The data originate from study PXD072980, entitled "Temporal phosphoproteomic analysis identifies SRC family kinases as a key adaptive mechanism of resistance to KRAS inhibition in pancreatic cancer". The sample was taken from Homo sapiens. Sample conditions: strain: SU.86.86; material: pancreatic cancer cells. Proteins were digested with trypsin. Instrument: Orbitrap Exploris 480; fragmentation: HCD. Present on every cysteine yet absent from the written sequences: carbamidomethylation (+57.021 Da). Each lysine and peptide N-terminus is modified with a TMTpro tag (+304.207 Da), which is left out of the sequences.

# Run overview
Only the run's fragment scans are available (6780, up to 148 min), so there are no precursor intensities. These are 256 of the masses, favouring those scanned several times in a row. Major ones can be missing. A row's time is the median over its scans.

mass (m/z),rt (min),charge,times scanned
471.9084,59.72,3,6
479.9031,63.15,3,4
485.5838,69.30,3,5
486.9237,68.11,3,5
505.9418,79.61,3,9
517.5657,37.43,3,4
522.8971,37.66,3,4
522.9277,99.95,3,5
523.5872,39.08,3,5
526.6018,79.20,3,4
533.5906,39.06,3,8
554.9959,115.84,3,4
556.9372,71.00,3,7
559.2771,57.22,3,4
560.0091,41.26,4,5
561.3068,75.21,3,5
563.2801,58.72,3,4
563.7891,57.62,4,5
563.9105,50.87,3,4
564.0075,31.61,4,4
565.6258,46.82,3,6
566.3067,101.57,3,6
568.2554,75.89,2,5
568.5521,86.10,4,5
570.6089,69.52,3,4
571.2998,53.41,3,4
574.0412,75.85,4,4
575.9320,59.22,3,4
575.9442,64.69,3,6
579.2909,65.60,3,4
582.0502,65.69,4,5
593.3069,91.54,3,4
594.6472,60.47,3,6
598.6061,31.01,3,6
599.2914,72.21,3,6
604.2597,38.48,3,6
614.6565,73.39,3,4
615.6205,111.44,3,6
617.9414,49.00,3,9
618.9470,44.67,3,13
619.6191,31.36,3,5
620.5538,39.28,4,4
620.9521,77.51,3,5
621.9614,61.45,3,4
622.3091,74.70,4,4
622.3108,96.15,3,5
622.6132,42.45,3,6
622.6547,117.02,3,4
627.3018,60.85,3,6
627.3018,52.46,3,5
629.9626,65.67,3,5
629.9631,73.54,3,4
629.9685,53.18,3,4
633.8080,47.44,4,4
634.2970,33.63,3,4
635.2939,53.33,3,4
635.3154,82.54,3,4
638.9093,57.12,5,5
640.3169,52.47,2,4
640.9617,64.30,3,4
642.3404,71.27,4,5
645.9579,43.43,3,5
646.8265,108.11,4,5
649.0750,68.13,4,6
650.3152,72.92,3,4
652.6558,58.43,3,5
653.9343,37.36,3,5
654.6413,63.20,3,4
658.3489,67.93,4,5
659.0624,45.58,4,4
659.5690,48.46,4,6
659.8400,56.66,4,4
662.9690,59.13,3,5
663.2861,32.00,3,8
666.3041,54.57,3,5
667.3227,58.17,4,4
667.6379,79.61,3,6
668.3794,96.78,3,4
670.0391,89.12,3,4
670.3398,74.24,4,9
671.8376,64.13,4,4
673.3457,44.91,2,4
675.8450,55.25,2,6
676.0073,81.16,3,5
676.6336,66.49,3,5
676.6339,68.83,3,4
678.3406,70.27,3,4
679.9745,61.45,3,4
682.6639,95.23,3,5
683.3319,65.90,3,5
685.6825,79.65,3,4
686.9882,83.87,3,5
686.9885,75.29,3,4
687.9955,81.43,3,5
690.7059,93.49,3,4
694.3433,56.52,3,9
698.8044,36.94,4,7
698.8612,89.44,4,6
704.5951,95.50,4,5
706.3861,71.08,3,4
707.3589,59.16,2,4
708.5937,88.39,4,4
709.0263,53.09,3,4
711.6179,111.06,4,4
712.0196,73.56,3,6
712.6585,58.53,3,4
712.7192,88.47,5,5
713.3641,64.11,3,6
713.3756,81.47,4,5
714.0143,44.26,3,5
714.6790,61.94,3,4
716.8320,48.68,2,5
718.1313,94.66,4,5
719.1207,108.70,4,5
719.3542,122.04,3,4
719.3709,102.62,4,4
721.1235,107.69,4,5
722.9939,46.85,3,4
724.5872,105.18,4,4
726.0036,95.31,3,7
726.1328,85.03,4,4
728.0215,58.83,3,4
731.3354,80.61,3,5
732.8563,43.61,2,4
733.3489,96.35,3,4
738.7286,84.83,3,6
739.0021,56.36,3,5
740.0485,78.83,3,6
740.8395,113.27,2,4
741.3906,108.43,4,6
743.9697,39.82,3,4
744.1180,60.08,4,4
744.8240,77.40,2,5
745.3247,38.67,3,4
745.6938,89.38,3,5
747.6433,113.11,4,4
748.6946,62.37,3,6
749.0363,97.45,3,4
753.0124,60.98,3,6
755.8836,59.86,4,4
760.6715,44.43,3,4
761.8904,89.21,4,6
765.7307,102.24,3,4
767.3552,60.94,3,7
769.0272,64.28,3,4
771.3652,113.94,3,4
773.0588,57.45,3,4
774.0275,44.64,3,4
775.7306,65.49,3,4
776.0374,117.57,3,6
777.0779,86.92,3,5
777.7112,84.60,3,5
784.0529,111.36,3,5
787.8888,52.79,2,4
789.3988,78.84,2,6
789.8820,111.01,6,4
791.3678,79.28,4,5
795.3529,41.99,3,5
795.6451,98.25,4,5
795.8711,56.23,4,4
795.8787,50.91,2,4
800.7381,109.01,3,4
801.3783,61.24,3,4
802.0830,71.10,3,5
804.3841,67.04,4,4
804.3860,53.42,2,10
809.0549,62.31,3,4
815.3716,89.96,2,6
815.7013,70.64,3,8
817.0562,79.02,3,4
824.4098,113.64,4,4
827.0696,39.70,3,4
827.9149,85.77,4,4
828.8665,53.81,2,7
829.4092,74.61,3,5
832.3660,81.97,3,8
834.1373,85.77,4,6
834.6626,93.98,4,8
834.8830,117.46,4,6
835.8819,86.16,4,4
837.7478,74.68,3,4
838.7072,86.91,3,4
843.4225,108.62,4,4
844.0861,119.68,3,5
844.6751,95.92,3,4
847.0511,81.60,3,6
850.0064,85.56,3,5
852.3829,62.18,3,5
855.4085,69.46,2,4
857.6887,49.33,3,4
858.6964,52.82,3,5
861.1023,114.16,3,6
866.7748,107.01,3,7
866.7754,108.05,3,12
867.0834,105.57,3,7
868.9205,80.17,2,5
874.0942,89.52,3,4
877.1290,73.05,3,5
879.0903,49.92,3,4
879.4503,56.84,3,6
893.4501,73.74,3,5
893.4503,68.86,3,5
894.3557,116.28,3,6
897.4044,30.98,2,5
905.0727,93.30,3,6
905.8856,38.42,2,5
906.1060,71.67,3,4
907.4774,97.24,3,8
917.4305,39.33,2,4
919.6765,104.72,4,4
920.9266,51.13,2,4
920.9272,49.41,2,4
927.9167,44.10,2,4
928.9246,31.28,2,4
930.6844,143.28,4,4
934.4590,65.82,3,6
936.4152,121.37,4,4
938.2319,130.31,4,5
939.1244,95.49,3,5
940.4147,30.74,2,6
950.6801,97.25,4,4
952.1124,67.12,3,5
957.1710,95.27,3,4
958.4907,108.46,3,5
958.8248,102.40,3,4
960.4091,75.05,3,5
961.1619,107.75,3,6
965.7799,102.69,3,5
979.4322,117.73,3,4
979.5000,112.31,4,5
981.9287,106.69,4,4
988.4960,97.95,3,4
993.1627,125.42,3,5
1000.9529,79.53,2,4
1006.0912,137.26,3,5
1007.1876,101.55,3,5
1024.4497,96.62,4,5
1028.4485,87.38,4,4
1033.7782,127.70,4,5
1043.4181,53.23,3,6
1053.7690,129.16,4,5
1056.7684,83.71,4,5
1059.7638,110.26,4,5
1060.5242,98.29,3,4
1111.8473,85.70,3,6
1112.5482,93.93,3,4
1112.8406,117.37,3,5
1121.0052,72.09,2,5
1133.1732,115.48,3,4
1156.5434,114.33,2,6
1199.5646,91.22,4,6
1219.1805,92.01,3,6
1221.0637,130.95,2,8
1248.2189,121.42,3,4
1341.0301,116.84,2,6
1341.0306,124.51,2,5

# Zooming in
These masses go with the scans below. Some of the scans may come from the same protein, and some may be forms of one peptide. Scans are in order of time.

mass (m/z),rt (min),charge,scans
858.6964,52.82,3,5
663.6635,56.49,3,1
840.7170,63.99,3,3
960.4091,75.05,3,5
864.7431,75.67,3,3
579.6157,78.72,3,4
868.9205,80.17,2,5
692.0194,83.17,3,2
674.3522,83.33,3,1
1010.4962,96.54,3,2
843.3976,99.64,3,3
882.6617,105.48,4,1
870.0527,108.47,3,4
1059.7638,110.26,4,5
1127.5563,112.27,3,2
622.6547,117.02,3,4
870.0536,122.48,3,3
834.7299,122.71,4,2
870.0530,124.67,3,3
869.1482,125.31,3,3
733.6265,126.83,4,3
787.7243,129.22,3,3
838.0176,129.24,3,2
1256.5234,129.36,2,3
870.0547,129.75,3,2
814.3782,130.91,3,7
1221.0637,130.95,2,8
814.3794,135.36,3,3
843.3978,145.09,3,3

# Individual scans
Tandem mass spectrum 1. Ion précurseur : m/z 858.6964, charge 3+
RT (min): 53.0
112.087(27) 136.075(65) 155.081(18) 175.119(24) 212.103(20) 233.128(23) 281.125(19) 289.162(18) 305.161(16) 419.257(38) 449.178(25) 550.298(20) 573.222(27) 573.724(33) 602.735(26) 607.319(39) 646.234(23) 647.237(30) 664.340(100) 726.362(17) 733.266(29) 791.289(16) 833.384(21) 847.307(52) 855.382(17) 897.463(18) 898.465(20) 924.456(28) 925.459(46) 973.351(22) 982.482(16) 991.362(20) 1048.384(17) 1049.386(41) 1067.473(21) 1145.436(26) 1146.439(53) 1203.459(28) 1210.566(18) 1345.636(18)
Fragment assignments: 112.087 R-NH3 immonium, 136.075 Y immonium, 155.081 internal GP, 175.119 y(1), 212.103 internal GGP, 289.162 y(3), 419.257 b(1), 550.298 b(2), 573.222 y(13)²⁺, 573.724 y(13)²⁺ M+1, 607.319 b(3), 646.234 y(6), 664.340 b(4), 733.266 y(7), 847.307 y(9), 924.456 b(6), 973.351 y(11)-H2O, 991.362 y(11), 1048.384 y(12), 1145.436 y(13)
Peptide call: NMGGPYGGGNYGPGGSGGSGGY[Phospho]GGR
Probability: 99%
From: Heterogeneous nuclear ribonucleoproteins A2/B1 (HNRNPA2B1, P22626)

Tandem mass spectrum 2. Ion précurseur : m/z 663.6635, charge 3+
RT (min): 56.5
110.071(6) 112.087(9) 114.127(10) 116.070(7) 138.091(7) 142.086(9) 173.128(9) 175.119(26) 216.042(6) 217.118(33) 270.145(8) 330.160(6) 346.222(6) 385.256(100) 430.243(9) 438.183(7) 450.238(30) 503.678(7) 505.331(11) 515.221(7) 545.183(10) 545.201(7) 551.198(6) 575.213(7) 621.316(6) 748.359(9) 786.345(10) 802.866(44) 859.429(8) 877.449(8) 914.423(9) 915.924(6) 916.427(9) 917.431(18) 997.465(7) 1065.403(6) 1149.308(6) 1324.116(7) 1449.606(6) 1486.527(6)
Fragment assignments: 112.087 R-NH3 immonium, 175.119 y(1), 216.042 Y(ph) immonium, 385.256 y(3), 450.238 y(7)²⁺, 505.331 b(2), 515.221 internal DENR, 621.316 y(10)²⁺, 748.359 b(3), 786.345 y(12)²⁺, 802.866 b(10)²⁺, 997.465 y(8)-NH3
Peptide call: ISY[Phospho]VQDENRDPIR
Probability: 99%
From: Inner centromere protein (INCENP, Q9NQS7)

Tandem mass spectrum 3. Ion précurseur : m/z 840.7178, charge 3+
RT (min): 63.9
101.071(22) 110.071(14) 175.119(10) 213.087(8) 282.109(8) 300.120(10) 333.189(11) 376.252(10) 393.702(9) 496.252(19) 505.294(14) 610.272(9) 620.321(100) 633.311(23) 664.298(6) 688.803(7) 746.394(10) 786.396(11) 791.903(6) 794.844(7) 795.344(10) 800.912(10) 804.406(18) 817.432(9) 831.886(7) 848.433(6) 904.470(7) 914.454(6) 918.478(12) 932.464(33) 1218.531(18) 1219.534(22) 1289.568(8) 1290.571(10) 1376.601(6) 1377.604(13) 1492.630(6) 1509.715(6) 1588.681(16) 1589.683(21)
Fragment assignments: 101.071 Q immonium, 110.071 H immonium, 175.119 y(1), 213.087 internal DP, 282.109 internal DPS-H2O, 300.120 internal DPS, 333.189 y(3), 376.252 b(1), 496.252 y(4), 505.294 b(2), 620.321 b(3), 633.311 y(5), 688.803 y(12)²⁺, 746.394 y(6), 786.396 b(5)-H2O, 794.844 y(14)²⁺, 795.344 y(14)²⁺ M+1, 804.406 b(5), 817.432 y(7), 904.470 a(6), 914.454 b(6)-H2O, 918.478 y(8), 932.464 b(6), 1218.531 y(10), 1219.534 y(10) M+1, 1289.568 y(11), 1290.571 y(11) M+1, 1376.601 y(12), 1588.681 y(14), 1589.683 y(14) M+1
Peptide call: AEDPSQPDSAGY[Phospho]TALHYASR
Probability: 99%
From: Ankyrin repeat domain-containing protein 39 (ANKRD39, Q53RE8)

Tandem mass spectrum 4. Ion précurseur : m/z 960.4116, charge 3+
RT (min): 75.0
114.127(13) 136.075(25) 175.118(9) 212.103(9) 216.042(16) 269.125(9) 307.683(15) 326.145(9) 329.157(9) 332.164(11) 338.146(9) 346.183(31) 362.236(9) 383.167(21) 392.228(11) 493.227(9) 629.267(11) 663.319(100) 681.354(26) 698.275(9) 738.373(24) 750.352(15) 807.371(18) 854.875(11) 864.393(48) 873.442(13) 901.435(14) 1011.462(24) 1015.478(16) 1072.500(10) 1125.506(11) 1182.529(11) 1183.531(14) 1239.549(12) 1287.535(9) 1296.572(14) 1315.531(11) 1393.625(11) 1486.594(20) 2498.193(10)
Fragment assignments: 136.075 Y immonium, 175.118 y(1), 212.103 internal GGP, 216.042 Y(ph) immonium, 269.125 internal GGGP, 329.157 y(4)-NH3, 332.164 y(7)²⁺, 346.183 y(4), 362.236 b(1), 383.167 internal PGGGN, 663.319 y(7), 681.354 b(4), 738.373 b(5), 750.352 y(8), 807.371 y(9), 864.393 y(10), 873.442 a(6), 901.435 b(6), 1011.462 y(11), 1015.478 b(7), 1072.500 b(8), 1125.506 y(12), 1182.529 y(13), 1183.531 y(13) M+1, 1239.549 y(14), 1287.535 a(9), 1296.572 y(15), 1315.531 b(9), 1393.625 y(16), 1486.594 b(12)
Peptide call: GFGDGYNGY[Phospho]GGGPGGGNFGGSPGYGGGR
Probability: 99%
From: Heterogeneous nuclear ribonucleoproteins A2/B1 (HNRNPA2B1, P22626)

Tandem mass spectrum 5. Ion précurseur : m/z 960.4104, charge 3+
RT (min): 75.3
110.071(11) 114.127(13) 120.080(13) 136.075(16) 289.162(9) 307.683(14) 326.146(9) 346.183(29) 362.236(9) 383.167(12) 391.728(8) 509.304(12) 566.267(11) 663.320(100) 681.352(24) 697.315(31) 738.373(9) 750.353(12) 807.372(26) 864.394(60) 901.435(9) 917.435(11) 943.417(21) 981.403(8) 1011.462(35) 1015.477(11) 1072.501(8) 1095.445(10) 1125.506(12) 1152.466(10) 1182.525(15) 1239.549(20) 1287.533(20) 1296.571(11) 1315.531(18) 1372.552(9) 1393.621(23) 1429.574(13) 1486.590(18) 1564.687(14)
Same precursor as scan 4 and at about the same time. A modification may sit on another residue here, which would move the fragments between the two sites. Recurring here: scan 4's y(9), y(10), y(11), y(12), y(13), y(14), y(15) and y(16).
Fragment assignments: 120.080 F immonium, 136.075 Y immonium, 289.162 y(3), 346.183 y(4), 362.236 b(1), 383.167 internal PGGGN, 509.304 b(2), 566.267 y(6), 663.320 y(7), 681.352 b(4), 697.315 y(16)²⁺, 738.373 b(5), 750.353 y(8), 807.372 y(9), 864.394 y(10), 981.403 b(6), 1011.462 y(11), 1095.445 b(7), 1125.506 y(12), 1152.466 b(8), 1182.525 y(13), 1239.549 y(14), 1287.533 a(9), 1296.571 y(15), 1315.531 b(9), 1372.552 b(10), 1393.621 y(16), 1429.574 b(11), 1486.590 b(12), 1564.687 y(19)
Peptide call: GFGDGY[Phospho]NGYGGGPGGGNFGGSPGYGGGR
Probability: 65%
Could also be: GFGDGYNGY[Phospho]GGGPGGGNFGGSPGYGGGR, 35%
The fragments leave the site open.
From: Heterogeneous nuclear ribonucleoproteins A2/B1 (HNRNPA2B1, P22626)

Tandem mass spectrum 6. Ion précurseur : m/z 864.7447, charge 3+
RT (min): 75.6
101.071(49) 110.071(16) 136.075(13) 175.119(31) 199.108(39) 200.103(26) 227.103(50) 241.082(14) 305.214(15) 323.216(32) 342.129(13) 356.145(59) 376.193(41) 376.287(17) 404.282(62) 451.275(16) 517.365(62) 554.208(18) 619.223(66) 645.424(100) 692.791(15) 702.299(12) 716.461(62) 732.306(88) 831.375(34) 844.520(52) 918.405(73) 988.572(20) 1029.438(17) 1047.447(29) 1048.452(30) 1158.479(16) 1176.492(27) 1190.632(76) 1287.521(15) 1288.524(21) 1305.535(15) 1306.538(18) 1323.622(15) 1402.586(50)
Fragment assignments: 101.071 Q immonium, 136.075 Y immonium, 175.119 y(1), 199.108 internal PE-CO, 200.103 internal QA, 227.103 internal PE, 305.214 whole tag, 342.129 internal DPE, 356.145 internal PEE, 376.193 y(3), 376.287 a(1), 404.282 b(1), 517.365 b(2), 619.223 y(4), 645.424 b(3), 692.791 y(11)-H2O²⁺, 716.461 b(4), 732.306 y(5), 831.375 y(6), 844.520 b(5), 918.405 y(7), 988.572 b(7), 1029.438 y(8)-H2O, 1047.447 y(8), 1048.452 y(8) M+1, 1158.479 y(9)-H2O, 1176.492 y(9), 1190.632 b(9), 1287.521 y(10)-H2O, 1288.524 y(10)-H2O M+1, 1305.535 y(10), 1306.538 y(10) M+1, 1402.586 y(11)
Peptide call: VLQAQGSSDPEEESVLY[Phospho]SNR
Probability: 99%
From: Mitochondrial import receptor subunit TOM34 (TOMM34, Q15785)

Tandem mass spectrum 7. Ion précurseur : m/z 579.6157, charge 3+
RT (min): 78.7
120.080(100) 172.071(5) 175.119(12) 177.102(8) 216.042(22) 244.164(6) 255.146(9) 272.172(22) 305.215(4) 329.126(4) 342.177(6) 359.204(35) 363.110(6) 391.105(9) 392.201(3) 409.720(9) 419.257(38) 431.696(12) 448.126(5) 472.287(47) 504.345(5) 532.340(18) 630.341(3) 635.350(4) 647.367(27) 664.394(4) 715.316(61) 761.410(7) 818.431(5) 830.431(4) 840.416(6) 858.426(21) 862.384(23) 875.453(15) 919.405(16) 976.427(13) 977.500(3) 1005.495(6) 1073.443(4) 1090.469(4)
Fragment assignments: 120.080 F immonium, 172.071 internal NG, 175.119 y(1), 216.042 Y(ph) immonium, 255.146 y(2)-NH3, 272.172 y(2), 305.215 whole tag, 342.177 y(3)-NH3, 359.204 y(3), 363.110 internal FY[Phospho]-CO, 391.105 internal FY[Phospho], 419.257 b(1), 431.696 y(6)²⁺, 448.126 internal GFY[Phospho], 472.287 y(4), 504.345 a(2), 532.340 b(2), 630.341 b(3)-NH3, 647.367 b(3), 715.316 y(5), 761.410 b(4), 818.431 b(5), 858.426 b(6)-NH3, 862.384 y(6), 875.453 b(6), 919.405 y(7), 976.427 y(8), 1005.495 b(7)-NH3, 1073.443 y(9)-NH3, 1090.469 y(9)
Peptide call: NLDNGGFY[Phospho]ISPR
Probability: 99%
From: Tyrosine-protein kinase Lck (LCK, P06239)

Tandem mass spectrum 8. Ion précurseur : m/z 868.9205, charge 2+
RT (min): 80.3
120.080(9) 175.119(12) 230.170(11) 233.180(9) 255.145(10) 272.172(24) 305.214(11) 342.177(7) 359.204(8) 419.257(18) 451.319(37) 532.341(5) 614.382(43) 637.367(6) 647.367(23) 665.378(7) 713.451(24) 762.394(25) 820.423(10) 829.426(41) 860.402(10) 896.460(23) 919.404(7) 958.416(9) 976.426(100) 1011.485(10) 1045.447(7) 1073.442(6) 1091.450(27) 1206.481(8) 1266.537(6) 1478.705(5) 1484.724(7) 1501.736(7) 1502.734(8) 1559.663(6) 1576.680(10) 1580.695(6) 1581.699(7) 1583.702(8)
The same neutral mass as scan 7, at another charge, but 2 min later. Recurring here: that scan's b(1), b(2), b(3), y(1), y(2), y(3), y(7) and y(8).
Fragment assignments: 120.080 F immonium, 175.119 y(1), 255.145 y(2)-NH3, 272.172 y(2), 305.214 whole tag, 342.177 y(3)-NH3, 359.204 y(3), 419.257 b(1), 532.341 b(2), 647.367 b(3), 860.402 parent-NH3²⁺, 919.404 y(7), 958.416 y(8)-H2O, 976.426 y(8), 1073.442 y(9)-NH3
Peptide call: NLDNGGFY[Phospho]ISPR
Probability: 99%
From: Tyrosine-protein kinase Lck (LCK, P06239)

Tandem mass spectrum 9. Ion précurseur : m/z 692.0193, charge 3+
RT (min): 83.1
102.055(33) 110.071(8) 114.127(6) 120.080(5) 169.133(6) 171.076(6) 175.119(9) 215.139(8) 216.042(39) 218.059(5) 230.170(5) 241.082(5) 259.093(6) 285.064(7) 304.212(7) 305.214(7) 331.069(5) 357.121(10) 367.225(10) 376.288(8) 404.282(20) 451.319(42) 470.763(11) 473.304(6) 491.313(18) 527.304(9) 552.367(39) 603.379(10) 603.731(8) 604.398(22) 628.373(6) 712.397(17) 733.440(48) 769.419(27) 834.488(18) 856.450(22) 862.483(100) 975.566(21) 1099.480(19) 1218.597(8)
Fragment assignments: 102.055 E immonium, 216.042 Y(ph) immonium, 218.059 internal GC, 241.082 internal EE-H2O, 259.093 internal EE, 305.214 whole tag, 331.069 internal Y[Phospho]S, 357.121 internal IY[Phospho], 376.288 a(1), 404.282 b(1), 451.319 y(1), 473.304 b(2)-H2O, 491.313 b(2), 552.367 y(2), 604.398 b(3), 712.397 y(3), 733.440 b(4), 769.419 y(4), 834.488 a(5), 856.450 y(5), 862.483 b(5), 975.566 b(6), 1099.480 y(6), 1218.597 b(7)
Peptide call: VSLEEIY[Phospho]SGCTK
Probability: 99%
From: DnaJ homolog subfamily B member 1 (DNAJB1, P25685) (or a close relative)

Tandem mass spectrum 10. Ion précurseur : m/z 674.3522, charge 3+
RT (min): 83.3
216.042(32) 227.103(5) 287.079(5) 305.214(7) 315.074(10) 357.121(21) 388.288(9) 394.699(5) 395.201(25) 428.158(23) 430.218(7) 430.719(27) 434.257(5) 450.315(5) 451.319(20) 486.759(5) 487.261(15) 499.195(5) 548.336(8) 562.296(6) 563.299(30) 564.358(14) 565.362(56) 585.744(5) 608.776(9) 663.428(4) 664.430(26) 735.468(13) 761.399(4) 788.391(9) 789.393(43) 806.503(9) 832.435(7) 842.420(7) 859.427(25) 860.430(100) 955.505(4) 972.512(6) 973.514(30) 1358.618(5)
Fragment assignments: 305.214 whole tag, 434.257 b(1), 451.319 y(1), 563.299 b(2), 664.430 y(3)
Peptide call: EEALQMSS[Phospho]PGRK
Probability: 20%
Could also be: EEALQMS[Phospho]SPGRK, 5%
The fragments leave the site open.
From: Putative Polycomb group protein ASXL2 (ASXL2, Q76L83), if the peptide is right

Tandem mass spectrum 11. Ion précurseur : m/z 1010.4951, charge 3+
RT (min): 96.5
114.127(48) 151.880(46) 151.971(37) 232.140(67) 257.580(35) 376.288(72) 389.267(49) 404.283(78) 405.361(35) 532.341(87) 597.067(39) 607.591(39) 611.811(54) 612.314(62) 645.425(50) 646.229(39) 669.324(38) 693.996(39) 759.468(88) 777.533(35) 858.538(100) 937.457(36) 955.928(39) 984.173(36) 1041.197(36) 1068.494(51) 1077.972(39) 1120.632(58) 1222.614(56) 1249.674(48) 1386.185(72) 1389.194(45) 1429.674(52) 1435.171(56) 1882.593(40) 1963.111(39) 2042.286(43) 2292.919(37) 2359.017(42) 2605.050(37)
Fragment assignments: 232.140 y(2), 376.288 a(1), 389.267 y(4)²⁺, 404.283 b(1), 532.341 b(2), 611.811 y(7)²⁺, 612.314 y(7)²⁺ M+1, 645.425 b(3), 669.324 y(8)²⁺, 759.468 b(4), 777.533 y(4), 858.538 b(5), 1077.972 y(15)-NH3²⁺, 1120.632 b(7), 1222.614 y(7), 1249.674 b(8)
Peptide call: VQLNVFDEQGEEDSY[Phospho]DLKGR
Probability: 98%
From: Protein diaphanous homolog 1 (DIAPH1, O60610)

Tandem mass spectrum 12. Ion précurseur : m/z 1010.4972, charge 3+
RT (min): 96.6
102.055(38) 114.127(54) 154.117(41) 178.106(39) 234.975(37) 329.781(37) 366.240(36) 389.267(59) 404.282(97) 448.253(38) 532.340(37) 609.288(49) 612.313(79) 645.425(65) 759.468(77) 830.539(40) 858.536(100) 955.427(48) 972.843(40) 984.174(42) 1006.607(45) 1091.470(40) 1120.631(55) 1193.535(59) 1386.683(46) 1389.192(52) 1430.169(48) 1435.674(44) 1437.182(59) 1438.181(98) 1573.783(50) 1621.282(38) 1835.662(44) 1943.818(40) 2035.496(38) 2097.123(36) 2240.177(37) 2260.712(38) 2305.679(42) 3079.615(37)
Same precursor as scan 11 and at about the same time. Shared peaks include that scan's b(1), b(2), b(3), b(4), b(5), b(7) and y(4)²⁺.
Fragment assignments: 102.055 E immonium, 389.267 y(4)²⁺, 404.282 b(1), 532.340 b(2), 645.425 b(3), 759.468 b(4), 830.539 a(5), 858.536 b(5), 955.427 y(13)²⁺, 1120.631 b(7)
Peptide call: VQLNVFDEQGEEDSY[Phospho]DLKGR
Probability: 75%
Could also be: VQLNVFDEQGEEDS[Phospho]YDLKGR, 10%
The fragments leave the site open.
From: Protein diaphanous homolog 1 (DIAPH1, O60610)

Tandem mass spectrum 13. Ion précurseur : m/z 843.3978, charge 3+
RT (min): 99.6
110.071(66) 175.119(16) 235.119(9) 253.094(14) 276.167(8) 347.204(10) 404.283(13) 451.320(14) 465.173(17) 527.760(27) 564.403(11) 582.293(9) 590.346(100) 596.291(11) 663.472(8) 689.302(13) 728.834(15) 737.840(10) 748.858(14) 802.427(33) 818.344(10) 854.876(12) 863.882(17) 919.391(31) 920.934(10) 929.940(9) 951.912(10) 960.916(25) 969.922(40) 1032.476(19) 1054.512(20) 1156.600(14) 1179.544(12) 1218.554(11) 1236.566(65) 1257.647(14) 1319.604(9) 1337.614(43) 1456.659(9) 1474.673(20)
Fragment assignments: 110.071 H immonium, 175.119 y(1), 253.094 internal DH, 276.167 y(2), 347.204 y(3), 404.283 b(1), 465.173 internal DPDH, 527.760 b(7)²⁺, 590.346 b(3), 596.291 b(8)²⁺, 689.302 y(5), 728.834 y(12)-H2O²⁺, 737.840 y(12)²⁺, 748.858 b(11)²⁺, 802.427 b(5), 818.344 y(6), 854.876 y(14)-H2O²⁺, 863.882 y(14)²⁺, 919.391 y(7), 960.916 y(16)-H2O²⁺, 969.922 y(16)²⁺, 1032.476 y(8), 1054.512 b(7), 1179.544 y(9), 1218.554 y(10)-H2O, 1236.566 y(10), 1319.604 y(11)-H2O, 1337.614 y(11), 1456.659 y(12)-H2O, 1474.673 y(12)
Peptide call: VADPDHDHTGFLTEY[Phospho]VATR
Probability: 99%
From: Mitogen-activated protein kinase 1 (MAPK1, P28482)

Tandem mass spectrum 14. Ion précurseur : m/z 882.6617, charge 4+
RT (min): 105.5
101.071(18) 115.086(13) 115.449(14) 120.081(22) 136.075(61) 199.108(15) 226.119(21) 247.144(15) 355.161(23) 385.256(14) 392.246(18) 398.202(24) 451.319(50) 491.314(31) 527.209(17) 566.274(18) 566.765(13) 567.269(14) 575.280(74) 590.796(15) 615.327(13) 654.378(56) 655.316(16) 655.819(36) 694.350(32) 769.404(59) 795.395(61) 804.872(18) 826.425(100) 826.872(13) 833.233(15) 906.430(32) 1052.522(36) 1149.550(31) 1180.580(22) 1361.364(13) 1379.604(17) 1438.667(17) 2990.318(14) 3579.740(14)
Fragment assignments: 101.071 Q immonium, 120.081 F immonium, 136.075 Y immonium, 226.119 internal PQ, 247.144 internal FV, 355.161 internal PEQ, 392.246 b(1), 398.202 y(3)²⁺, 451.319 y(1), 491.314 b(2), 566.274 y(6)-H2O²⁺, 566.765 y(6)-NH3²⁺, 567.269 y(6)-NH3²⁺ M+1, 575.280 y(6)²⁺, 654.378 b(3), 694.350 y(2), 769.404 b(4), 795.395 y(3), 826.425 b(5), 906.430 y(4)-H2O, 1052.522 b(7), 1149.550 y(6), 1180.580 b(8), 1379.604 y(8), 1438.667 b(10)
Peptide call: SVYDGPEQEEYSTFVIDDPQETY[Phospho]K
Probability: 99%
From: Ras GTPase-activating protein 3 (RASA3, Q14644)

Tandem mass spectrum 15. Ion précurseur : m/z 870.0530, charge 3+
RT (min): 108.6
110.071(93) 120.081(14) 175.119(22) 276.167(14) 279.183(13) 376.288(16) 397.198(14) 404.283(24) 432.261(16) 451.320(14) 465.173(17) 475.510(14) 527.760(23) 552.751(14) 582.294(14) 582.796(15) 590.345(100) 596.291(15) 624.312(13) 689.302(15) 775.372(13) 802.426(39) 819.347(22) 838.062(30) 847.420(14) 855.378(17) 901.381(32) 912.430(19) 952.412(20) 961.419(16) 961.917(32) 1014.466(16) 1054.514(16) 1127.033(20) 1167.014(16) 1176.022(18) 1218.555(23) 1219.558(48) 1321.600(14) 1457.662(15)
Compared with scan 13, this peptide measures about 79.97 Da heavier. The peaks in common include that scan's b(3), b(5), b(7), b(7)²⁺, b(8)²⁺, y(1), y(2) and y(5).
Fragment assignments: 110.071 H immonium, 120.081 F immonium, 175.119 y(1), 276.167 y(2), 376.288 a(1), 404.283 b(1), 465.173 internal DPDH, 527.760 b(7)²⁺, 590.345 b(3), 596.291 b(8)²⁺, 689.302 y(5), 802.426 b(5), 901.381 y(7)-H3PO4, 1014.466 y(8)-H3PO4, 1054.514 b(7), 1218.555 y(10)-H3PO4
Peptide call: VADPDHDHTGFLT[Phospho]EY[Phospho]VATR
Probability: 95%
From: Mitogen-activated protein kinase 1 (MAPK1, P28482)

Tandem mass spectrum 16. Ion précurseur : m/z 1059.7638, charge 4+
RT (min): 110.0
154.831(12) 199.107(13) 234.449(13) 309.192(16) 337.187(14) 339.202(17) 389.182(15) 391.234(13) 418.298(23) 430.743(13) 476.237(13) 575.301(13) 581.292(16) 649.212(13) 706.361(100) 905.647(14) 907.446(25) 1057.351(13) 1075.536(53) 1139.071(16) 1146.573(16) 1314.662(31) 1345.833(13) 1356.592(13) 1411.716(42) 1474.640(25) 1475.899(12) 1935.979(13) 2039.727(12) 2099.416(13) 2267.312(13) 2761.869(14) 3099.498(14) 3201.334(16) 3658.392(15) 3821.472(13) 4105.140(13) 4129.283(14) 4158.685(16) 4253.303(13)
Fragment assignments: 199.107 internal TP, 337.187 internal PPAA, 339.202 internal PLQ, 389.182 internal PYQ, 418.298 b(1), 706.361 y(15)²⁺, 907.446 y(9), 1075.536 y(11), 1146.573 y(12), 1314.662 y(14), 1411.716 y(15), 1474.640 b(10)
Peptide call: LPGSDNLY[Phospho]DDPYQPEITPSPLQPPAAPAPTSTTSSAR
Probability: 55%
From: Serine/threonine-protein kinase TAO2 (TAOK2, Q9UL54), if the peptide is right

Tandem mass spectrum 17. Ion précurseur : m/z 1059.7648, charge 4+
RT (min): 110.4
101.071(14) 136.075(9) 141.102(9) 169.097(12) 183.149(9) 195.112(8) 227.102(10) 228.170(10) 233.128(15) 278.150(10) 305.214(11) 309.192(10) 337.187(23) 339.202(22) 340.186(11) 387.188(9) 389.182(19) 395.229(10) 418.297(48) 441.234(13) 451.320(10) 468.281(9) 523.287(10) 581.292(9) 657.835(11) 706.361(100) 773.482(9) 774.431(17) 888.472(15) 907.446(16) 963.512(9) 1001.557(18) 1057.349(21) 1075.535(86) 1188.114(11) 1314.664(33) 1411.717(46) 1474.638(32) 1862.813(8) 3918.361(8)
Fragment assignments: 101.071 Q immonium, 136.075 Y immonium, 141.102 internal PA-CO, 169.097 internal PA, 195.112 internal PP, 227.102 internal PE, 305.214 whole tag, 337.187 internal PPAA, 339.202 internal PLQ, 340.186 internal PEI, 387.188 internal PTST, 389.182 internal PYQ, 395.229 internal PSPL, 418.297 b(1), 441.234 internal PEIT, 523.287 internal PSPLQ, 657.835 y(14)²⁺, 706.361 y(15)²⁺, 774.431 b(5), 888.472 b(6), 907.446 y(9), 1001.557 b(7), 1075.535 y(11), 1314.664 y(14), 1411.717 y(15), 1474.638 b(10), 1862.813 b(13)
Peptide call: LPGSDNLY[Phospho]DDPYQPEITPSPLQPPAAPAPTSTTSSAR
Probability: 90%
From: Serine/threonine-protein kinase TAO2 (TAOK2, Q9UL54)

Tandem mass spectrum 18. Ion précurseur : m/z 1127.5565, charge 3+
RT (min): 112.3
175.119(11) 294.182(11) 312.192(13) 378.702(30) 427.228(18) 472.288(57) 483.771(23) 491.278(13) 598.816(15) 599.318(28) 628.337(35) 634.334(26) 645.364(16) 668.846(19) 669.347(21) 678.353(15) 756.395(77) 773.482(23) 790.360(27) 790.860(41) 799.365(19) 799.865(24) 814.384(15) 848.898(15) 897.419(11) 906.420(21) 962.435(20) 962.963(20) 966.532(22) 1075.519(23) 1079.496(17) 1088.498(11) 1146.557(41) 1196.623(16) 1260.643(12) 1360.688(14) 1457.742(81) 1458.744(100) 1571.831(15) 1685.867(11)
Fragment assignments: 175.119 y(1), 294.182 internal PLT-H2O, 312.192 internal PLT, 378.702 b(4)²⁺, 427.228 b(5)²⁺, 472.288 y(4), 483.771 b(6)²⁺, 491.278 b(2), 598.816 b(8)²⁺, 628.337 b(3), 634.334 b(9)²⁺, 668.846 b(10)-H2O²⁺, 669.347 b(10)-H2O²⁺ M+1, 756.395 b(4), 790.360 b(11)-H2O²⁺, 790.860 b(11)-H2O²⁺ M+1, 799.365 b(11)²⁺, 799.865 b(11)²⁺ M+1, 848.898 b(12)²⁺, 962.435 y(8), 966.532 b(6), 1075.519 y(9), 1146.557 y(10), 1196.623 b(8), 1360.688 y(12), 1457.742 y(13), 1458.744 y(13) M+1
Peptide call: ADHQPLTEASY[Phospho]VNLPTIALCNTDSPLR
Probability: 60%
Could also be: ADHQPLTEAS[Phospho]YVNLPTIALCNTDSPLR, 40%
The fragments leave the site open.
From: Small ribosomal subunit protein uS2B (RPSA2, A0A8I5KQE6) (or a close relative)

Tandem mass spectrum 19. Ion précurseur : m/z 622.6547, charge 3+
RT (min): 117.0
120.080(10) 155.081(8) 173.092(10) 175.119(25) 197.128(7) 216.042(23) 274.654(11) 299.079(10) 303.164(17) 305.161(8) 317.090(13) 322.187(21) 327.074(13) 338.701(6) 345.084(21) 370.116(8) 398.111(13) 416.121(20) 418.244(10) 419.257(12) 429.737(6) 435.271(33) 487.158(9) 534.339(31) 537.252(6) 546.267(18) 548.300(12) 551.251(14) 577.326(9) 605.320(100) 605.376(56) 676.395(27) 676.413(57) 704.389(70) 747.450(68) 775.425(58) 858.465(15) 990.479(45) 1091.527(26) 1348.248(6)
Fragment assignments: 120.080 F immonium, 155.081 internal AT-H2O, 173.092 internal AT, 175.119 y(1), 216.042 Y(ph) immonium, 305.161 y(2)-NH3, 317.090 internal TY[Phospho]-CO, 322.187 y(2), 327.074 internal TY[Phospho]-H2O, 345.084 internal TY[Phospho], 398.111 internal ATY[Phospho]-H2O, 416.121 internal ATY[Phospho], 418.244 y(3)-NH3, 419.257 b(1), 435.271 y(3), 487.158 internal ATY[Phospho]A, 534.339 y(4), 546.267 y(9)²⁺, 548.300 b(2), 577.326 a(3), 605.320 b(3), 605.376 y(5), 676.395 a(4), 676.413 y(6), 704.389 b(4), 747.450 y(7), 775.425 b(5), 858.465 b(6)-H2O, 990.479 y(8), 1091.527 y(9)
Peptide call: NEGVATY[Phospho]AAAVLFR
Probability: 98%
From: Catenin beta-1 (CTNNB1, P35222)

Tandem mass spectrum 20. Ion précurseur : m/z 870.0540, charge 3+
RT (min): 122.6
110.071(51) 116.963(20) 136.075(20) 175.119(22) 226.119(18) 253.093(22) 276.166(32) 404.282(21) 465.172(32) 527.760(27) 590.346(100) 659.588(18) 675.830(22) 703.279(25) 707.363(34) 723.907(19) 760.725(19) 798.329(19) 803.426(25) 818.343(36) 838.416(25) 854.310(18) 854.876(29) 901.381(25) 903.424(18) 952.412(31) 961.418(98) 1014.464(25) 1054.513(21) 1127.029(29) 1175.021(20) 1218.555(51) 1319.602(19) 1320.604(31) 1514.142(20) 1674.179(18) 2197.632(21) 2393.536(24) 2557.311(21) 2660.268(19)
The same precursor as scan 15, but 14 min later. Shared peaks include scan 15's b(1), b(3), b(7), b(7)²⁺, y(1) and y(2).
Fragment assignments: 110.071 H immonium, 136.075 Y immonium, 175.119 y(1), 253.093 internal DH, 276.166 y(2), 404.282 b(1), 465.172 internal DPDH, 527.760 b(7)²⁺, 590.346 b(3), 703.279 internal PDHDHT, 818.343 y(6), 854.876 y(14)-H3PO4²⁺, 901.381 y(7)-H3PO4, 1014.464 y(8)-H3PO4, 1054.513 b(7), 1218.555 y(10)-H3PO4, 1319.602 y(11)-H3PO4
Peptide call: VADPDHDHTGFLT[Phospho]EY[Phospho]VATR
Probability: 95%
From: Mitogen-activated protein kinase 1 (MAPK1, P28482)

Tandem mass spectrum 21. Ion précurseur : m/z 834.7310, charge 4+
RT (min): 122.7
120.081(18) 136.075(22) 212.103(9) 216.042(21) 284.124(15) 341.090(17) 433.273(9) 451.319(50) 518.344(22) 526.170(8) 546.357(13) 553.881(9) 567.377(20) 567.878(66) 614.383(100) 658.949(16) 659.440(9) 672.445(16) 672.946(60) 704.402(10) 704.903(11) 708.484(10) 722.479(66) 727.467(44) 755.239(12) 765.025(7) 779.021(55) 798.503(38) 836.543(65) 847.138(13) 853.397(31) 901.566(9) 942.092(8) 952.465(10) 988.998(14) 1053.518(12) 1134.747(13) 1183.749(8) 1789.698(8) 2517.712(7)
Fragment assignments: 136.075 Y immonium, 212.103 internal NP, 216.042 Y(ph) immonium, 451.319 y(1), 518.344 b(4)²⁺, 526.170 internal PNAY[Phospho], 567.878 b(5)²⁺, 614.383 y(2), 672.946 b(7)²⁺, 722.479 b(8)²⁺, 727.467 y(3), 755.239 internal PNAY[Phospho]DN, 779.021 b(9)²⁺, 798.503 y(4), 1134.747 b(5)
Peptide call: NAIKVPIVINPNAY[Phospho]DNLAIYK
Probability: 90%
From: Inactive tyrosine-protein kinase PEAK1 (PEAK1, Q9H792)

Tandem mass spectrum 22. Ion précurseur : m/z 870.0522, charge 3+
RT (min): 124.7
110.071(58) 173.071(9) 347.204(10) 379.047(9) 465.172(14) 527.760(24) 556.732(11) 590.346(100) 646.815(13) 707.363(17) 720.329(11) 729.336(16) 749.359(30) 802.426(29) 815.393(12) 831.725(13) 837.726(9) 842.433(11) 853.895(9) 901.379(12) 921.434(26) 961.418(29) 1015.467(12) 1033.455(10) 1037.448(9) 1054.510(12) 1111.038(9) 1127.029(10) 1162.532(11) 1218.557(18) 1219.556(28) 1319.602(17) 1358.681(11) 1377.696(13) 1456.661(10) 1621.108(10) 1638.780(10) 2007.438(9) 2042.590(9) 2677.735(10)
Same precursor as scan 15, but 16 min later. Recurring here: scan 15's b(3), b(5), b(7) and b(7)²⁺.
Fragment assignments: 110.071 H immonium, 347.204 y(3), 465.172 internal DPDH, 527.760 b(7)²⁺, 590.346 b(3), 646.815 b(9)²⁺, 802.426 b(5), 901.379 y(7)-H3PO4, 1054.510 b(7), 1218.557 y(10)-H3PO4, 1319.602 y(11)-H3PO4, 1456.661 y(12)-H3PO4
Peptide call: VADPDHDHTGFLT[Phospho]EY[Phospho]VATR
Probability: 85%
Could also be: VADPDHDHTGFLTEY[Phospho]VAT[Phospho]R, 5%
The fragments leave the site open.
From: Mitogen-activated protein kinase 1 (MAPK1, P28482)

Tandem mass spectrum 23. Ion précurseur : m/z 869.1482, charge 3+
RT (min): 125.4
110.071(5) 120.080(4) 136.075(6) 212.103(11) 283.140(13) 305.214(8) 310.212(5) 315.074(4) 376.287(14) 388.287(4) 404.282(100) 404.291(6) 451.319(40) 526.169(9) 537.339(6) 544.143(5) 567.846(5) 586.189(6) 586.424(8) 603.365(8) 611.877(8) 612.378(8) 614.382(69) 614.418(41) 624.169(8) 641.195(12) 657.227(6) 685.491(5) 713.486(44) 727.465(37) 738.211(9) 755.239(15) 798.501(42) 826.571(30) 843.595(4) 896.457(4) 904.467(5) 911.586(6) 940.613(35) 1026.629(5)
Relative to scan 21, the neutral mass is about 730.47 Da lighter. The peaks in common include scan 21's y(1), y(2), y(3) and y(4). Shifted by that mass: that scan's b(5) to 404.282 (b(1) here).
Fragment assignments: 136.075 Y immonium, 212.103 internal NP, 283.140 internal PNA, 305.214 whole tag, 310.212 internal PIV, 315.074 internal AY[Phospho], 376.287 a(1), 404.282 b(1), 451.319 y(1), 526.169 internal PNAY[Phospho], 537.339 internal PIVIN, 544.143 internal NAY[Phospho]D, 586.189 internal Y[Phospho]DNL, 586.424 a(3), 614.382 y(2), 614.418 b(3), 641.195 internal PNAY[Phospho]D, 685.491 a(4), 713.486 b(4), 727.465 y(3), 755.239 internal PNAY[Phospho]DN, 798.501 y(4), 826.571 b(5), 911.586 y(5), 940.613 b(6)
Peptide call: VPIVINPNAY[Phospho]DNLAIYK
Probability: 99%
From: Inactive tyrosine-protein kinase PEAK1 (PEAK1, Q9H792)

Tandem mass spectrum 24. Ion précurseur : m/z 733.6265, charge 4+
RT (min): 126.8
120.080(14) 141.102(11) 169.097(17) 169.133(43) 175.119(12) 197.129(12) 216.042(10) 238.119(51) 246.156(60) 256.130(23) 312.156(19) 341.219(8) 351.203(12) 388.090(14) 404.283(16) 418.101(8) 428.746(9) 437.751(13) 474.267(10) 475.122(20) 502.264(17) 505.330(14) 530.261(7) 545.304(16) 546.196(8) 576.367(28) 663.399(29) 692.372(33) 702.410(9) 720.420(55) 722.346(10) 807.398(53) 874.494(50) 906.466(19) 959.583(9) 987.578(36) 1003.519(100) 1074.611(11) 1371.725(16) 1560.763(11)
Fragment assignments: 120.080 F immonium, 141.102 internal PA-CO, 169.097 internal PA, 169.133 internal VP-CO, 175.119 y(1), 197.129 internal VP, 216.042 Y(ph) immonium, 238.119 internal PAS-H2O, 246.156 y(2), 256.130 internal PAS, 312.156 internal PVD, 388.090 internal SY[Phospho]G, 404.283 b(1), 418.101 internal SSY[Phospho], 474.267 y(4), 475.122 internal SSY[Phospho]G, 502.264 y(9)²⁺, 505.330 b(2), 530.261 internal PVDFA, 545.304 y(5), 576.367 b(3), 663.399 b(4), 692.372 y(6), 702.410 b(5)-H2O, 720.420 b(5), 807.398 y(7), 874.494 b(7), 906.466 y(8), 959.583 a(8), 987.578 b(8), 1003.519 y(9), 1074.611 b(9), 1371.725 y(13), 1560.763 b(13)
Peptide call: VTASGPGLSSY[Phospho]GVPASLPVDFAIDAR
Probability: 85%
Could also be: VTASGPGLSS[Phospho]YGVPASLPVDFAIDAR, 10%
The fragments leave the site open.
From: Filamin-B (FLNB, O75369)

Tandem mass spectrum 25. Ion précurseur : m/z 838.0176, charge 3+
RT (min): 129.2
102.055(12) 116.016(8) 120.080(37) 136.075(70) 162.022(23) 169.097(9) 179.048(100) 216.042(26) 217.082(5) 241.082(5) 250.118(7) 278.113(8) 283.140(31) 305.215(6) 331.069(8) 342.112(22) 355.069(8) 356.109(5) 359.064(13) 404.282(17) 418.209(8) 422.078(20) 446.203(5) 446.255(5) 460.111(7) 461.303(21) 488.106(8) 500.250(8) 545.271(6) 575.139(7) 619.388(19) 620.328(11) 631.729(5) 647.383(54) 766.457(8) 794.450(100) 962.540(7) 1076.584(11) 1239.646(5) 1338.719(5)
Fragment assignments: 102.055 E immonium, 120.080 F immonium, 136.075 Y immonium, 169.097 internal PA, 179.048 y(1), 216.042 Y(ph) immonium, 217.082 internal SE, 250.118 internal NY-CO, 278.113 internal NY, 283.140 internal PAN, 305.215 whole tag, 331.069 internal Y[Phospho]S, 342.112 y(2), 359.064 internal DY[Phospho], 404.282 b(1), 446.203 internal PANY, 460.111 internal Y[Phospho]SE, 461.303 b(2), 488.106 internal EDY[Phospho], 545.271 internal PANYV, 575.139 internal EDY[Phospho]S, 619.388 a(3), 647.383 b(3), 766.457 a(4), 794.450 b(4), 962.540 b(6), 1076.584 b(7), 1239.646 b(8), 1338.719 b(9)
Peptide call: VGWFPANYVEEDY[Phospho]SEYC
Probability: 45%
Could also be: VGWFPANYVEEDYSEY[Phospho]C, 40%; VGWFPANYVEEDYS[Phospho]EYC, 10%
The fragments leave the site open.
From: Proto-oncogene vav (VAV1, P15498)

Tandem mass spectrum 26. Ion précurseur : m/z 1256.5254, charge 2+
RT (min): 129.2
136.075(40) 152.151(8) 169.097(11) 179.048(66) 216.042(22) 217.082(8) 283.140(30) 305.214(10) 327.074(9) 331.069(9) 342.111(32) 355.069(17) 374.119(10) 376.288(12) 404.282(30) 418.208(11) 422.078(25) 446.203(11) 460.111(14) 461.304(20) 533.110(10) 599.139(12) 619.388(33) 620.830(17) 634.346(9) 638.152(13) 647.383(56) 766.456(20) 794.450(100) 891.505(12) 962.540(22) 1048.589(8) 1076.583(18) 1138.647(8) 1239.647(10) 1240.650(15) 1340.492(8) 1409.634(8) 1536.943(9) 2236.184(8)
Fragment assignments: 136.075 Y immonium, 169.097 internal PA, 179.048 y(1), 216.042 Y(ph) immonium, 217.082 internal SE, 283.140 internal PAN, 305.214 whole tag, 374.119 internal EED, 376.288 a(1), 404.282 b(1), 422.078 y(2), 446.203 internal PANY, 460.111 internal SEY[Phospho], 461.304 b(2), 533.110 y(3)-H2O, 619.388 a(3), 638.152 y(4), 647.383 b(3), 766.456 a(4), 794.450 b(4), 891.505 b(5), 962.540 b(6), 1048.589 a(7), 1076.583 b(7), 1239.647 b(8), 1240.650 b(8) M+1
Peptide call: VGWFPANYVEEDYSEY[Phospho]C
Probability: 98%
From: Proto-oncogene vav (VAV1, P15498)

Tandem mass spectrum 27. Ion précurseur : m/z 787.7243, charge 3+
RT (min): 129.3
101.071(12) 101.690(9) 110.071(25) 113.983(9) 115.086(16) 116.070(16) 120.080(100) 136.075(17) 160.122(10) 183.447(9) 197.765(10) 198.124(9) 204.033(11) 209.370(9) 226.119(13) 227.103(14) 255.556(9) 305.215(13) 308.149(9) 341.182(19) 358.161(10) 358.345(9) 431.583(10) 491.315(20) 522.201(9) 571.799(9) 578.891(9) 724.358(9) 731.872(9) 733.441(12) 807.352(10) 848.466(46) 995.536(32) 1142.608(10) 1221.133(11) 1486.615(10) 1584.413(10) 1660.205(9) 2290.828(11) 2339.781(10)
Fragment assignments: 101.071 Q immonium, 116.070 y(1), 120.080 F immonium, 136.075 Y immonium, 226.119 y(2)-H2O, 227.103 y(2)-NH3, 305.215 whole tag, 341.182 y(3), 358.161 internal LED, 491.315 b(2), 733.441 b(4), 848.466 b(5), 995.536 b(6), 1142.608 b(7)
Peptide call: SVLEDFFTATEGQYQPQP
Probability: 90%
From: Tyrosine-protein kinase Lck (LCK, P06239)

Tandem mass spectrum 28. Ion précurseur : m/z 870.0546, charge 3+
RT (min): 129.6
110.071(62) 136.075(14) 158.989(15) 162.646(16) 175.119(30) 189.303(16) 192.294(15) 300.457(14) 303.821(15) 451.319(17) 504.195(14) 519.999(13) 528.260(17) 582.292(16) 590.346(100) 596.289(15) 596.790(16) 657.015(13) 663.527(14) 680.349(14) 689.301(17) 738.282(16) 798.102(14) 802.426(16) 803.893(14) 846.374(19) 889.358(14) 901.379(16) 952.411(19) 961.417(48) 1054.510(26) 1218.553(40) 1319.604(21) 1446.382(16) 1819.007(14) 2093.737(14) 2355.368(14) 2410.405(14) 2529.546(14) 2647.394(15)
The same precursor as scan 20, but 7 min later. The peaks in common include that scan's b(3), b(7) and y(1).
Fragment assignments: 110.071 H immonium, 136.075 Y immonium, 175.119 y(1), 590.346 b(3), 596.289 b(8)²⁺, 596.790 b(8)²⁺ M+1, 689.301 y(5), 802.426 b(5), 901.379 y(7)-H3PO4, 1054.510 b(7), 1218.553 y(10)-H3PO4, 1319.604 y(11)-H3PO4
Peptide call: VADPDHDHTGFLT[Phospho]EY[Phospho]VATR
Probability: 75%
Could also be: VADPDHDHTGFLTEY[Phospho]VAT[Phospho]R, 10%
The fragments leave the site open.
From: Mitogen-activated protein kinase 1 (MAPK1, P28482)

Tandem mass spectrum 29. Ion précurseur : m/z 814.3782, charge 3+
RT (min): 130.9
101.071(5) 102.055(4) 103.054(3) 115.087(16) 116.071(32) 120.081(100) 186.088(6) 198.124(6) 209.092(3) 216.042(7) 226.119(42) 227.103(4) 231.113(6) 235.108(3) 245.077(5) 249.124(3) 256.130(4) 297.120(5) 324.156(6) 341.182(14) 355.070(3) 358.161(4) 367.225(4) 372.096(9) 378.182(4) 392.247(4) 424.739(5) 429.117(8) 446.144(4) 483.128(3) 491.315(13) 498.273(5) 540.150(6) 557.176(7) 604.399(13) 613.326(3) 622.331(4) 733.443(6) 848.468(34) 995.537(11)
Relative to scan 27, this peptide measures about 79.96 Da heavier. Recurring here: that scan's b(2), b(4), b(5), b(6), y(1) and y(3).
Fragment assignments: 101.071 Q immonium, 102.055 E immonium, 116.071 y(1), 120.081 F immonium, 186.088 internal GQ, 216.042 Y(ph) immonium, 226.119 y(2)-H2O, 227.103 y(2)-NH3, 231.113 internal FT-H2O, 245.077 internal ED, 249.124 internal FT, 324.156 y(3)-NH3, 341.182 y(3), 358.161 internal LED, 372.096 internal QY[Phospho], 392.247 b(1), 429.117 internal GQY[Phospho], 491.315 b(2), 557.176 internal GQY[Phospho]Q, 604.399 b(3), 733.443 b(4), 848.468 b(5), 995.537 b(6)
Peptide call: SVLEDFFTATEGQY[Phospho]QPQP
Probability: 55%
Could also be: SVLEDFFT[Phospho]ATEGQYQPQP, 15%; SVLEDFFTAT[Phospho]EGQYQPQP, 15%
The fragments leave the site open.
From: Tyrosine-protein kinase Lck (LCK, P06239)

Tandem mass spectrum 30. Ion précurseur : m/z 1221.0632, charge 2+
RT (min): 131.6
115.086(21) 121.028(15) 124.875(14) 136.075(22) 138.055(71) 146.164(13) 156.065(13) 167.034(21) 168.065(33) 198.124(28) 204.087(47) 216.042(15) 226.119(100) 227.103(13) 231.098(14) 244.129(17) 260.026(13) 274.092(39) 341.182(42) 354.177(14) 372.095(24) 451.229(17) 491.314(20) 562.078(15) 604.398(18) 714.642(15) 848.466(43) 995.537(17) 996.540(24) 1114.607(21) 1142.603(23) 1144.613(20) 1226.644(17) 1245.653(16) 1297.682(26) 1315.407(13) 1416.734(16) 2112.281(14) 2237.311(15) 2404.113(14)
Fragment assignments: 136.075 Y immonium, 216.042 Y(ph) immonium, 226.119 y(2)-H2O, 227.103 y(2)-NH3, 244.129 y(2), 341.182 y(3), 354.177 internal QPQ, 451.229 y(4)-H2O, 491.314 b(2), 604.398 b(3), 848.466 b(5), 995.537 b(6), 1114.607 a(7), 1142.603 b(7)
Peptide call: SVLEDFFTATEGQY[Phospho]QPQP
Probability: 35%
Could also be: SVLEDFFTAT[Phospho]EGQYQPQP, 30%; SVLEDFFT[Phospho]ATEGQYQPQP, 20%
The fragments leave the site open.
From: Tyrosine-protein kinase Lck (LCK, P06239)

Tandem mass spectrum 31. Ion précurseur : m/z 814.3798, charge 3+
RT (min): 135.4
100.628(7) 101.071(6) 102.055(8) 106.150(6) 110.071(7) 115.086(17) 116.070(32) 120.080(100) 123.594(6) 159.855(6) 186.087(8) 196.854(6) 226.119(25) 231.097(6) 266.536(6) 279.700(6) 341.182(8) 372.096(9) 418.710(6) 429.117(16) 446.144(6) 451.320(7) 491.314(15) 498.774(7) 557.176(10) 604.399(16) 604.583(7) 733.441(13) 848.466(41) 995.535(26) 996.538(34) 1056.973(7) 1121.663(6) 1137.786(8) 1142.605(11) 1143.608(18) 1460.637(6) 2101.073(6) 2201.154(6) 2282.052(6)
Compared with scan 27, the neutral mass is about 79.97 Da heavier. Recurring here: that scan's b(2), b(4), b(5), b(6), b(7), y(1) and y(3).
Fragment assignments: 101.071 Q immonium, 102.055 E immonium, 116.070 y(1), 120.080 F immonium, 186.087 internal GQ, 226.119 y(2)-H2O, 231.097 internal TE, 341.182 y(3), 372.096 internal QY[Phospho], 429.117 internal GQY[Phospho], 491.314 b(2), 557.176 internal GQY[Phospho]Q, 604.399 b(3), 733.441 b(4), 848.466 b(5), 995.535 b(6), 1142.605 b(7)
Peptide call: SVLEDFFTATEGQY[Phospho]QPQP
Probability: 65%
Could also be: SVLEDFFTAT[Phospho]EGQYQPQP, 10%; SVLEDFFT[Phospho]ATEGQYQPQP, 10%
The fragments leave the site open.
From: Tyrosine-protein kinase Lck (LCK, P06239)

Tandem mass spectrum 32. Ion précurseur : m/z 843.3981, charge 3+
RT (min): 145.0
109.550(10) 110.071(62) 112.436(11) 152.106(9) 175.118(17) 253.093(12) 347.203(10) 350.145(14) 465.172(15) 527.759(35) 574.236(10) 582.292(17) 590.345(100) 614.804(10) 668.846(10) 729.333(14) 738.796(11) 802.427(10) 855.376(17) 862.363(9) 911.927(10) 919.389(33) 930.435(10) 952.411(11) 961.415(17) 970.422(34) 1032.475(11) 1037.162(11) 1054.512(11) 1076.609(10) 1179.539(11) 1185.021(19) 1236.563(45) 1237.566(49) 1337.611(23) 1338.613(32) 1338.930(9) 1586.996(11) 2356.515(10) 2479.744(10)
The same precursor as scan 13, but 45 min later. Shared peaks include that scan's b(7)²⁺, y(1), y(3), y(7), y(8), y(9), y(10) and y(11).
Fragment assignments: 110.071 H immonium, 175.118 y(1), 253.093 internal DH, 347.203 y(3), 350.145 internal PDH, 465.172 internal DPDH, 527.759 b(7)²⁺, 590.345 b(3), 802.427 b(5), 855.376 y(14)-NH3²⁺, 919.389 y(7), 961.415 y(16)-NH3²⁺, 1032.475 y(8), 1054.512 b(7), 1179.539 y(9), 1236.563 y(10), 1237.566 y(10) M+1, 1337.611 y(11), 1338.613 y(11) M+1
Peptide call: VADPDHDHTGFLTEY[Phospho]VATR
Probability: 99%
From: Mitogen-activated protein kinase 1 (MAPK1, P28482)

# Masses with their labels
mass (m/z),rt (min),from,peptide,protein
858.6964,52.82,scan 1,NMGGPYGGGNYGPGGSGGSGGY[Phospho]GGR,HNRNPA2B1
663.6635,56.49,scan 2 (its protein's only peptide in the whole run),ISY[Phospho]VQDENRDPIR,INCENP (rests on one peptide)
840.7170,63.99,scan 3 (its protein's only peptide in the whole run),AEDPSQPDSAGY[Phospho]TALHYASR,ANKRD39 (rests on one peptide)
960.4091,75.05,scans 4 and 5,GFGDGYNGY[Phospho]GGGPGGGNFGGSPGYGGGR,HNRNPA2B1
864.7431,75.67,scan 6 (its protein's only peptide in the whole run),VLQAQGSSDPEEESVLY[Phospho]SNR,TOMM34 (rests on one peptide)
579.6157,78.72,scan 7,NLDNGGFY[Phospho]ISPR,LCK
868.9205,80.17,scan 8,NLDNGGFY[Phospho]ISPR,LCK
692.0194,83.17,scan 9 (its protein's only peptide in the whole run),VSLEEIY[Phospho]SGCTK,DNAJB1 (or a close relative) (rests on one peptide)
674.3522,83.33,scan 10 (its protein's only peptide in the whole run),EEALQMSS[Phospho]PGRK (only a guess),"ASXL2, if the peptide is right (rests on one peptide)"
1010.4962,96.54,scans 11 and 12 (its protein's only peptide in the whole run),VQLNVFDEQGEEDSY[Phospho]DLKGR,DIAPH1 (rests on one peptide)
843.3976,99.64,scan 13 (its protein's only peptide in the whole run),VADPDHDHTGFLTEY[Phospho]VATR,MAPK1 (rests on one peptide)
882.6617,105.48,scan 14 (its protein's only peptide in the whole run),SVYDGPEQEEYSTFVIDDPQETY[Phospho]K,RASA3 (rests on one peptide)
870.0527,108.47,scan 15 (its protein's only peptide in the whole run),VADPDHDHTGFLT[Phospho]EY[Phospho]VATR,MAPK1 (rests on one peptide)
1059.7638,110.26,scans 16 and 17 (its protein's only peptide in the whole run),LPGSDNLY[Phospho]DDPYQPEITPSPLQPPAAPAPTSTTSSAR,TAOK2 (rests on one peptide)
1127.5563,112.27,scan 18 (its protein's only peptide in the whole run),ADHQPLTEASY[Phospho]VNLPTIALCNTDSPLR (site uncertain),RPSA2 (or a close relative) (rests on one peptide)
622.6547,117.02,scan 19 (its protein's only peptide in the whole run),NEGVATY[Phospho]AAAVLFR,CTNNB1 (rests on one peptide)
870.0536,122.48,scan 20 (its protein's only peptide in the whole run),VADPDHDHTGFLT[Phospho]EY[Phospho]VATR,MAPK1 (rests on one peptide)
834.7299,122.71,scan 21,NAIKVPIVINPNAY[Phospho]DNLAIYK,PEAK1
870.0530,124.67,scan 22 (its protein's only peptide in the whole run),VADPDHDHTGFLT[Phospho]EY[Phospho]VATR (site uncertain),MAPK1 (rests on one peptide)
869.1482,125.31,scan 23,VPIVINPNAY[Phospho]DNLAIYK,PEAK1
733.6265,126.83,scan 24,VTASGPGLSSY[Phospho]GVPASLPVDFAIDAR (site uncertain),FLNB
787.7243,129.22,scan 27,SVLEDFFTATEGQYQPQP,LCK
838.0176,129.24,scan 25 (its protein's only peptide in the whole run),VGWFPANYVEEDY[Phospho]SEYC (site uncertain),VAV1 (rests on one peptide)
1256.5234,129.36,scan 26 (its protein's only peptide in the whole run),VGWFPANYVEEDYSEY[Phospho]C,VAV1 (rests on one peptide)
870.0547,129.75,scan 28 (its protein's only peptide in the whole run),VADPDHDHTGFLT[Phospho]EY[Phospho]VATR (site uncertain),MAPK1 (rests on one peptide)
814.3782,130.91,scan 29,SVLEDFFTATEGQY[Phospho]QPQP (site uncertain),LCK
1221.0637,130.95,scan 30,SVLEDFFTATEGQY[Phospho]QPQP (site uncertain),LCK
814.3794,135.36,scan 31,SVLEDFFTATEGQY[Phospho]QPQP (site uncertain),LCK
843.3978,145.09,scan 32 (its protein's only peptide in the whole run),VADPDHDHTGFLTEY[Phospho]VATR,MAPK1 (rests on one peptide)

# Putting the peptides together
- Scans 1, 4 and 5: 2 peptides of Heterogeneous nuclear ribonucleoproteins A2/B1 (HNRNPA2B1, P22626). These scans cover residues 239-266 and 326-350 of its 353 residues.
- Scans 7, 8, 27, 29, 30 and 31: 2 peptides of Tyrosine-protein kinase Lck (LCK, P06239). These scans cover residues 185-196 and 492-509 of its 509 residues.
- Scans 21 and 23: 2 peptides of Inactive tyrosine-protein kinase PEAK1 (PEAK1, Q9H792). These scans cover residues 622-642 of its 1746 residues.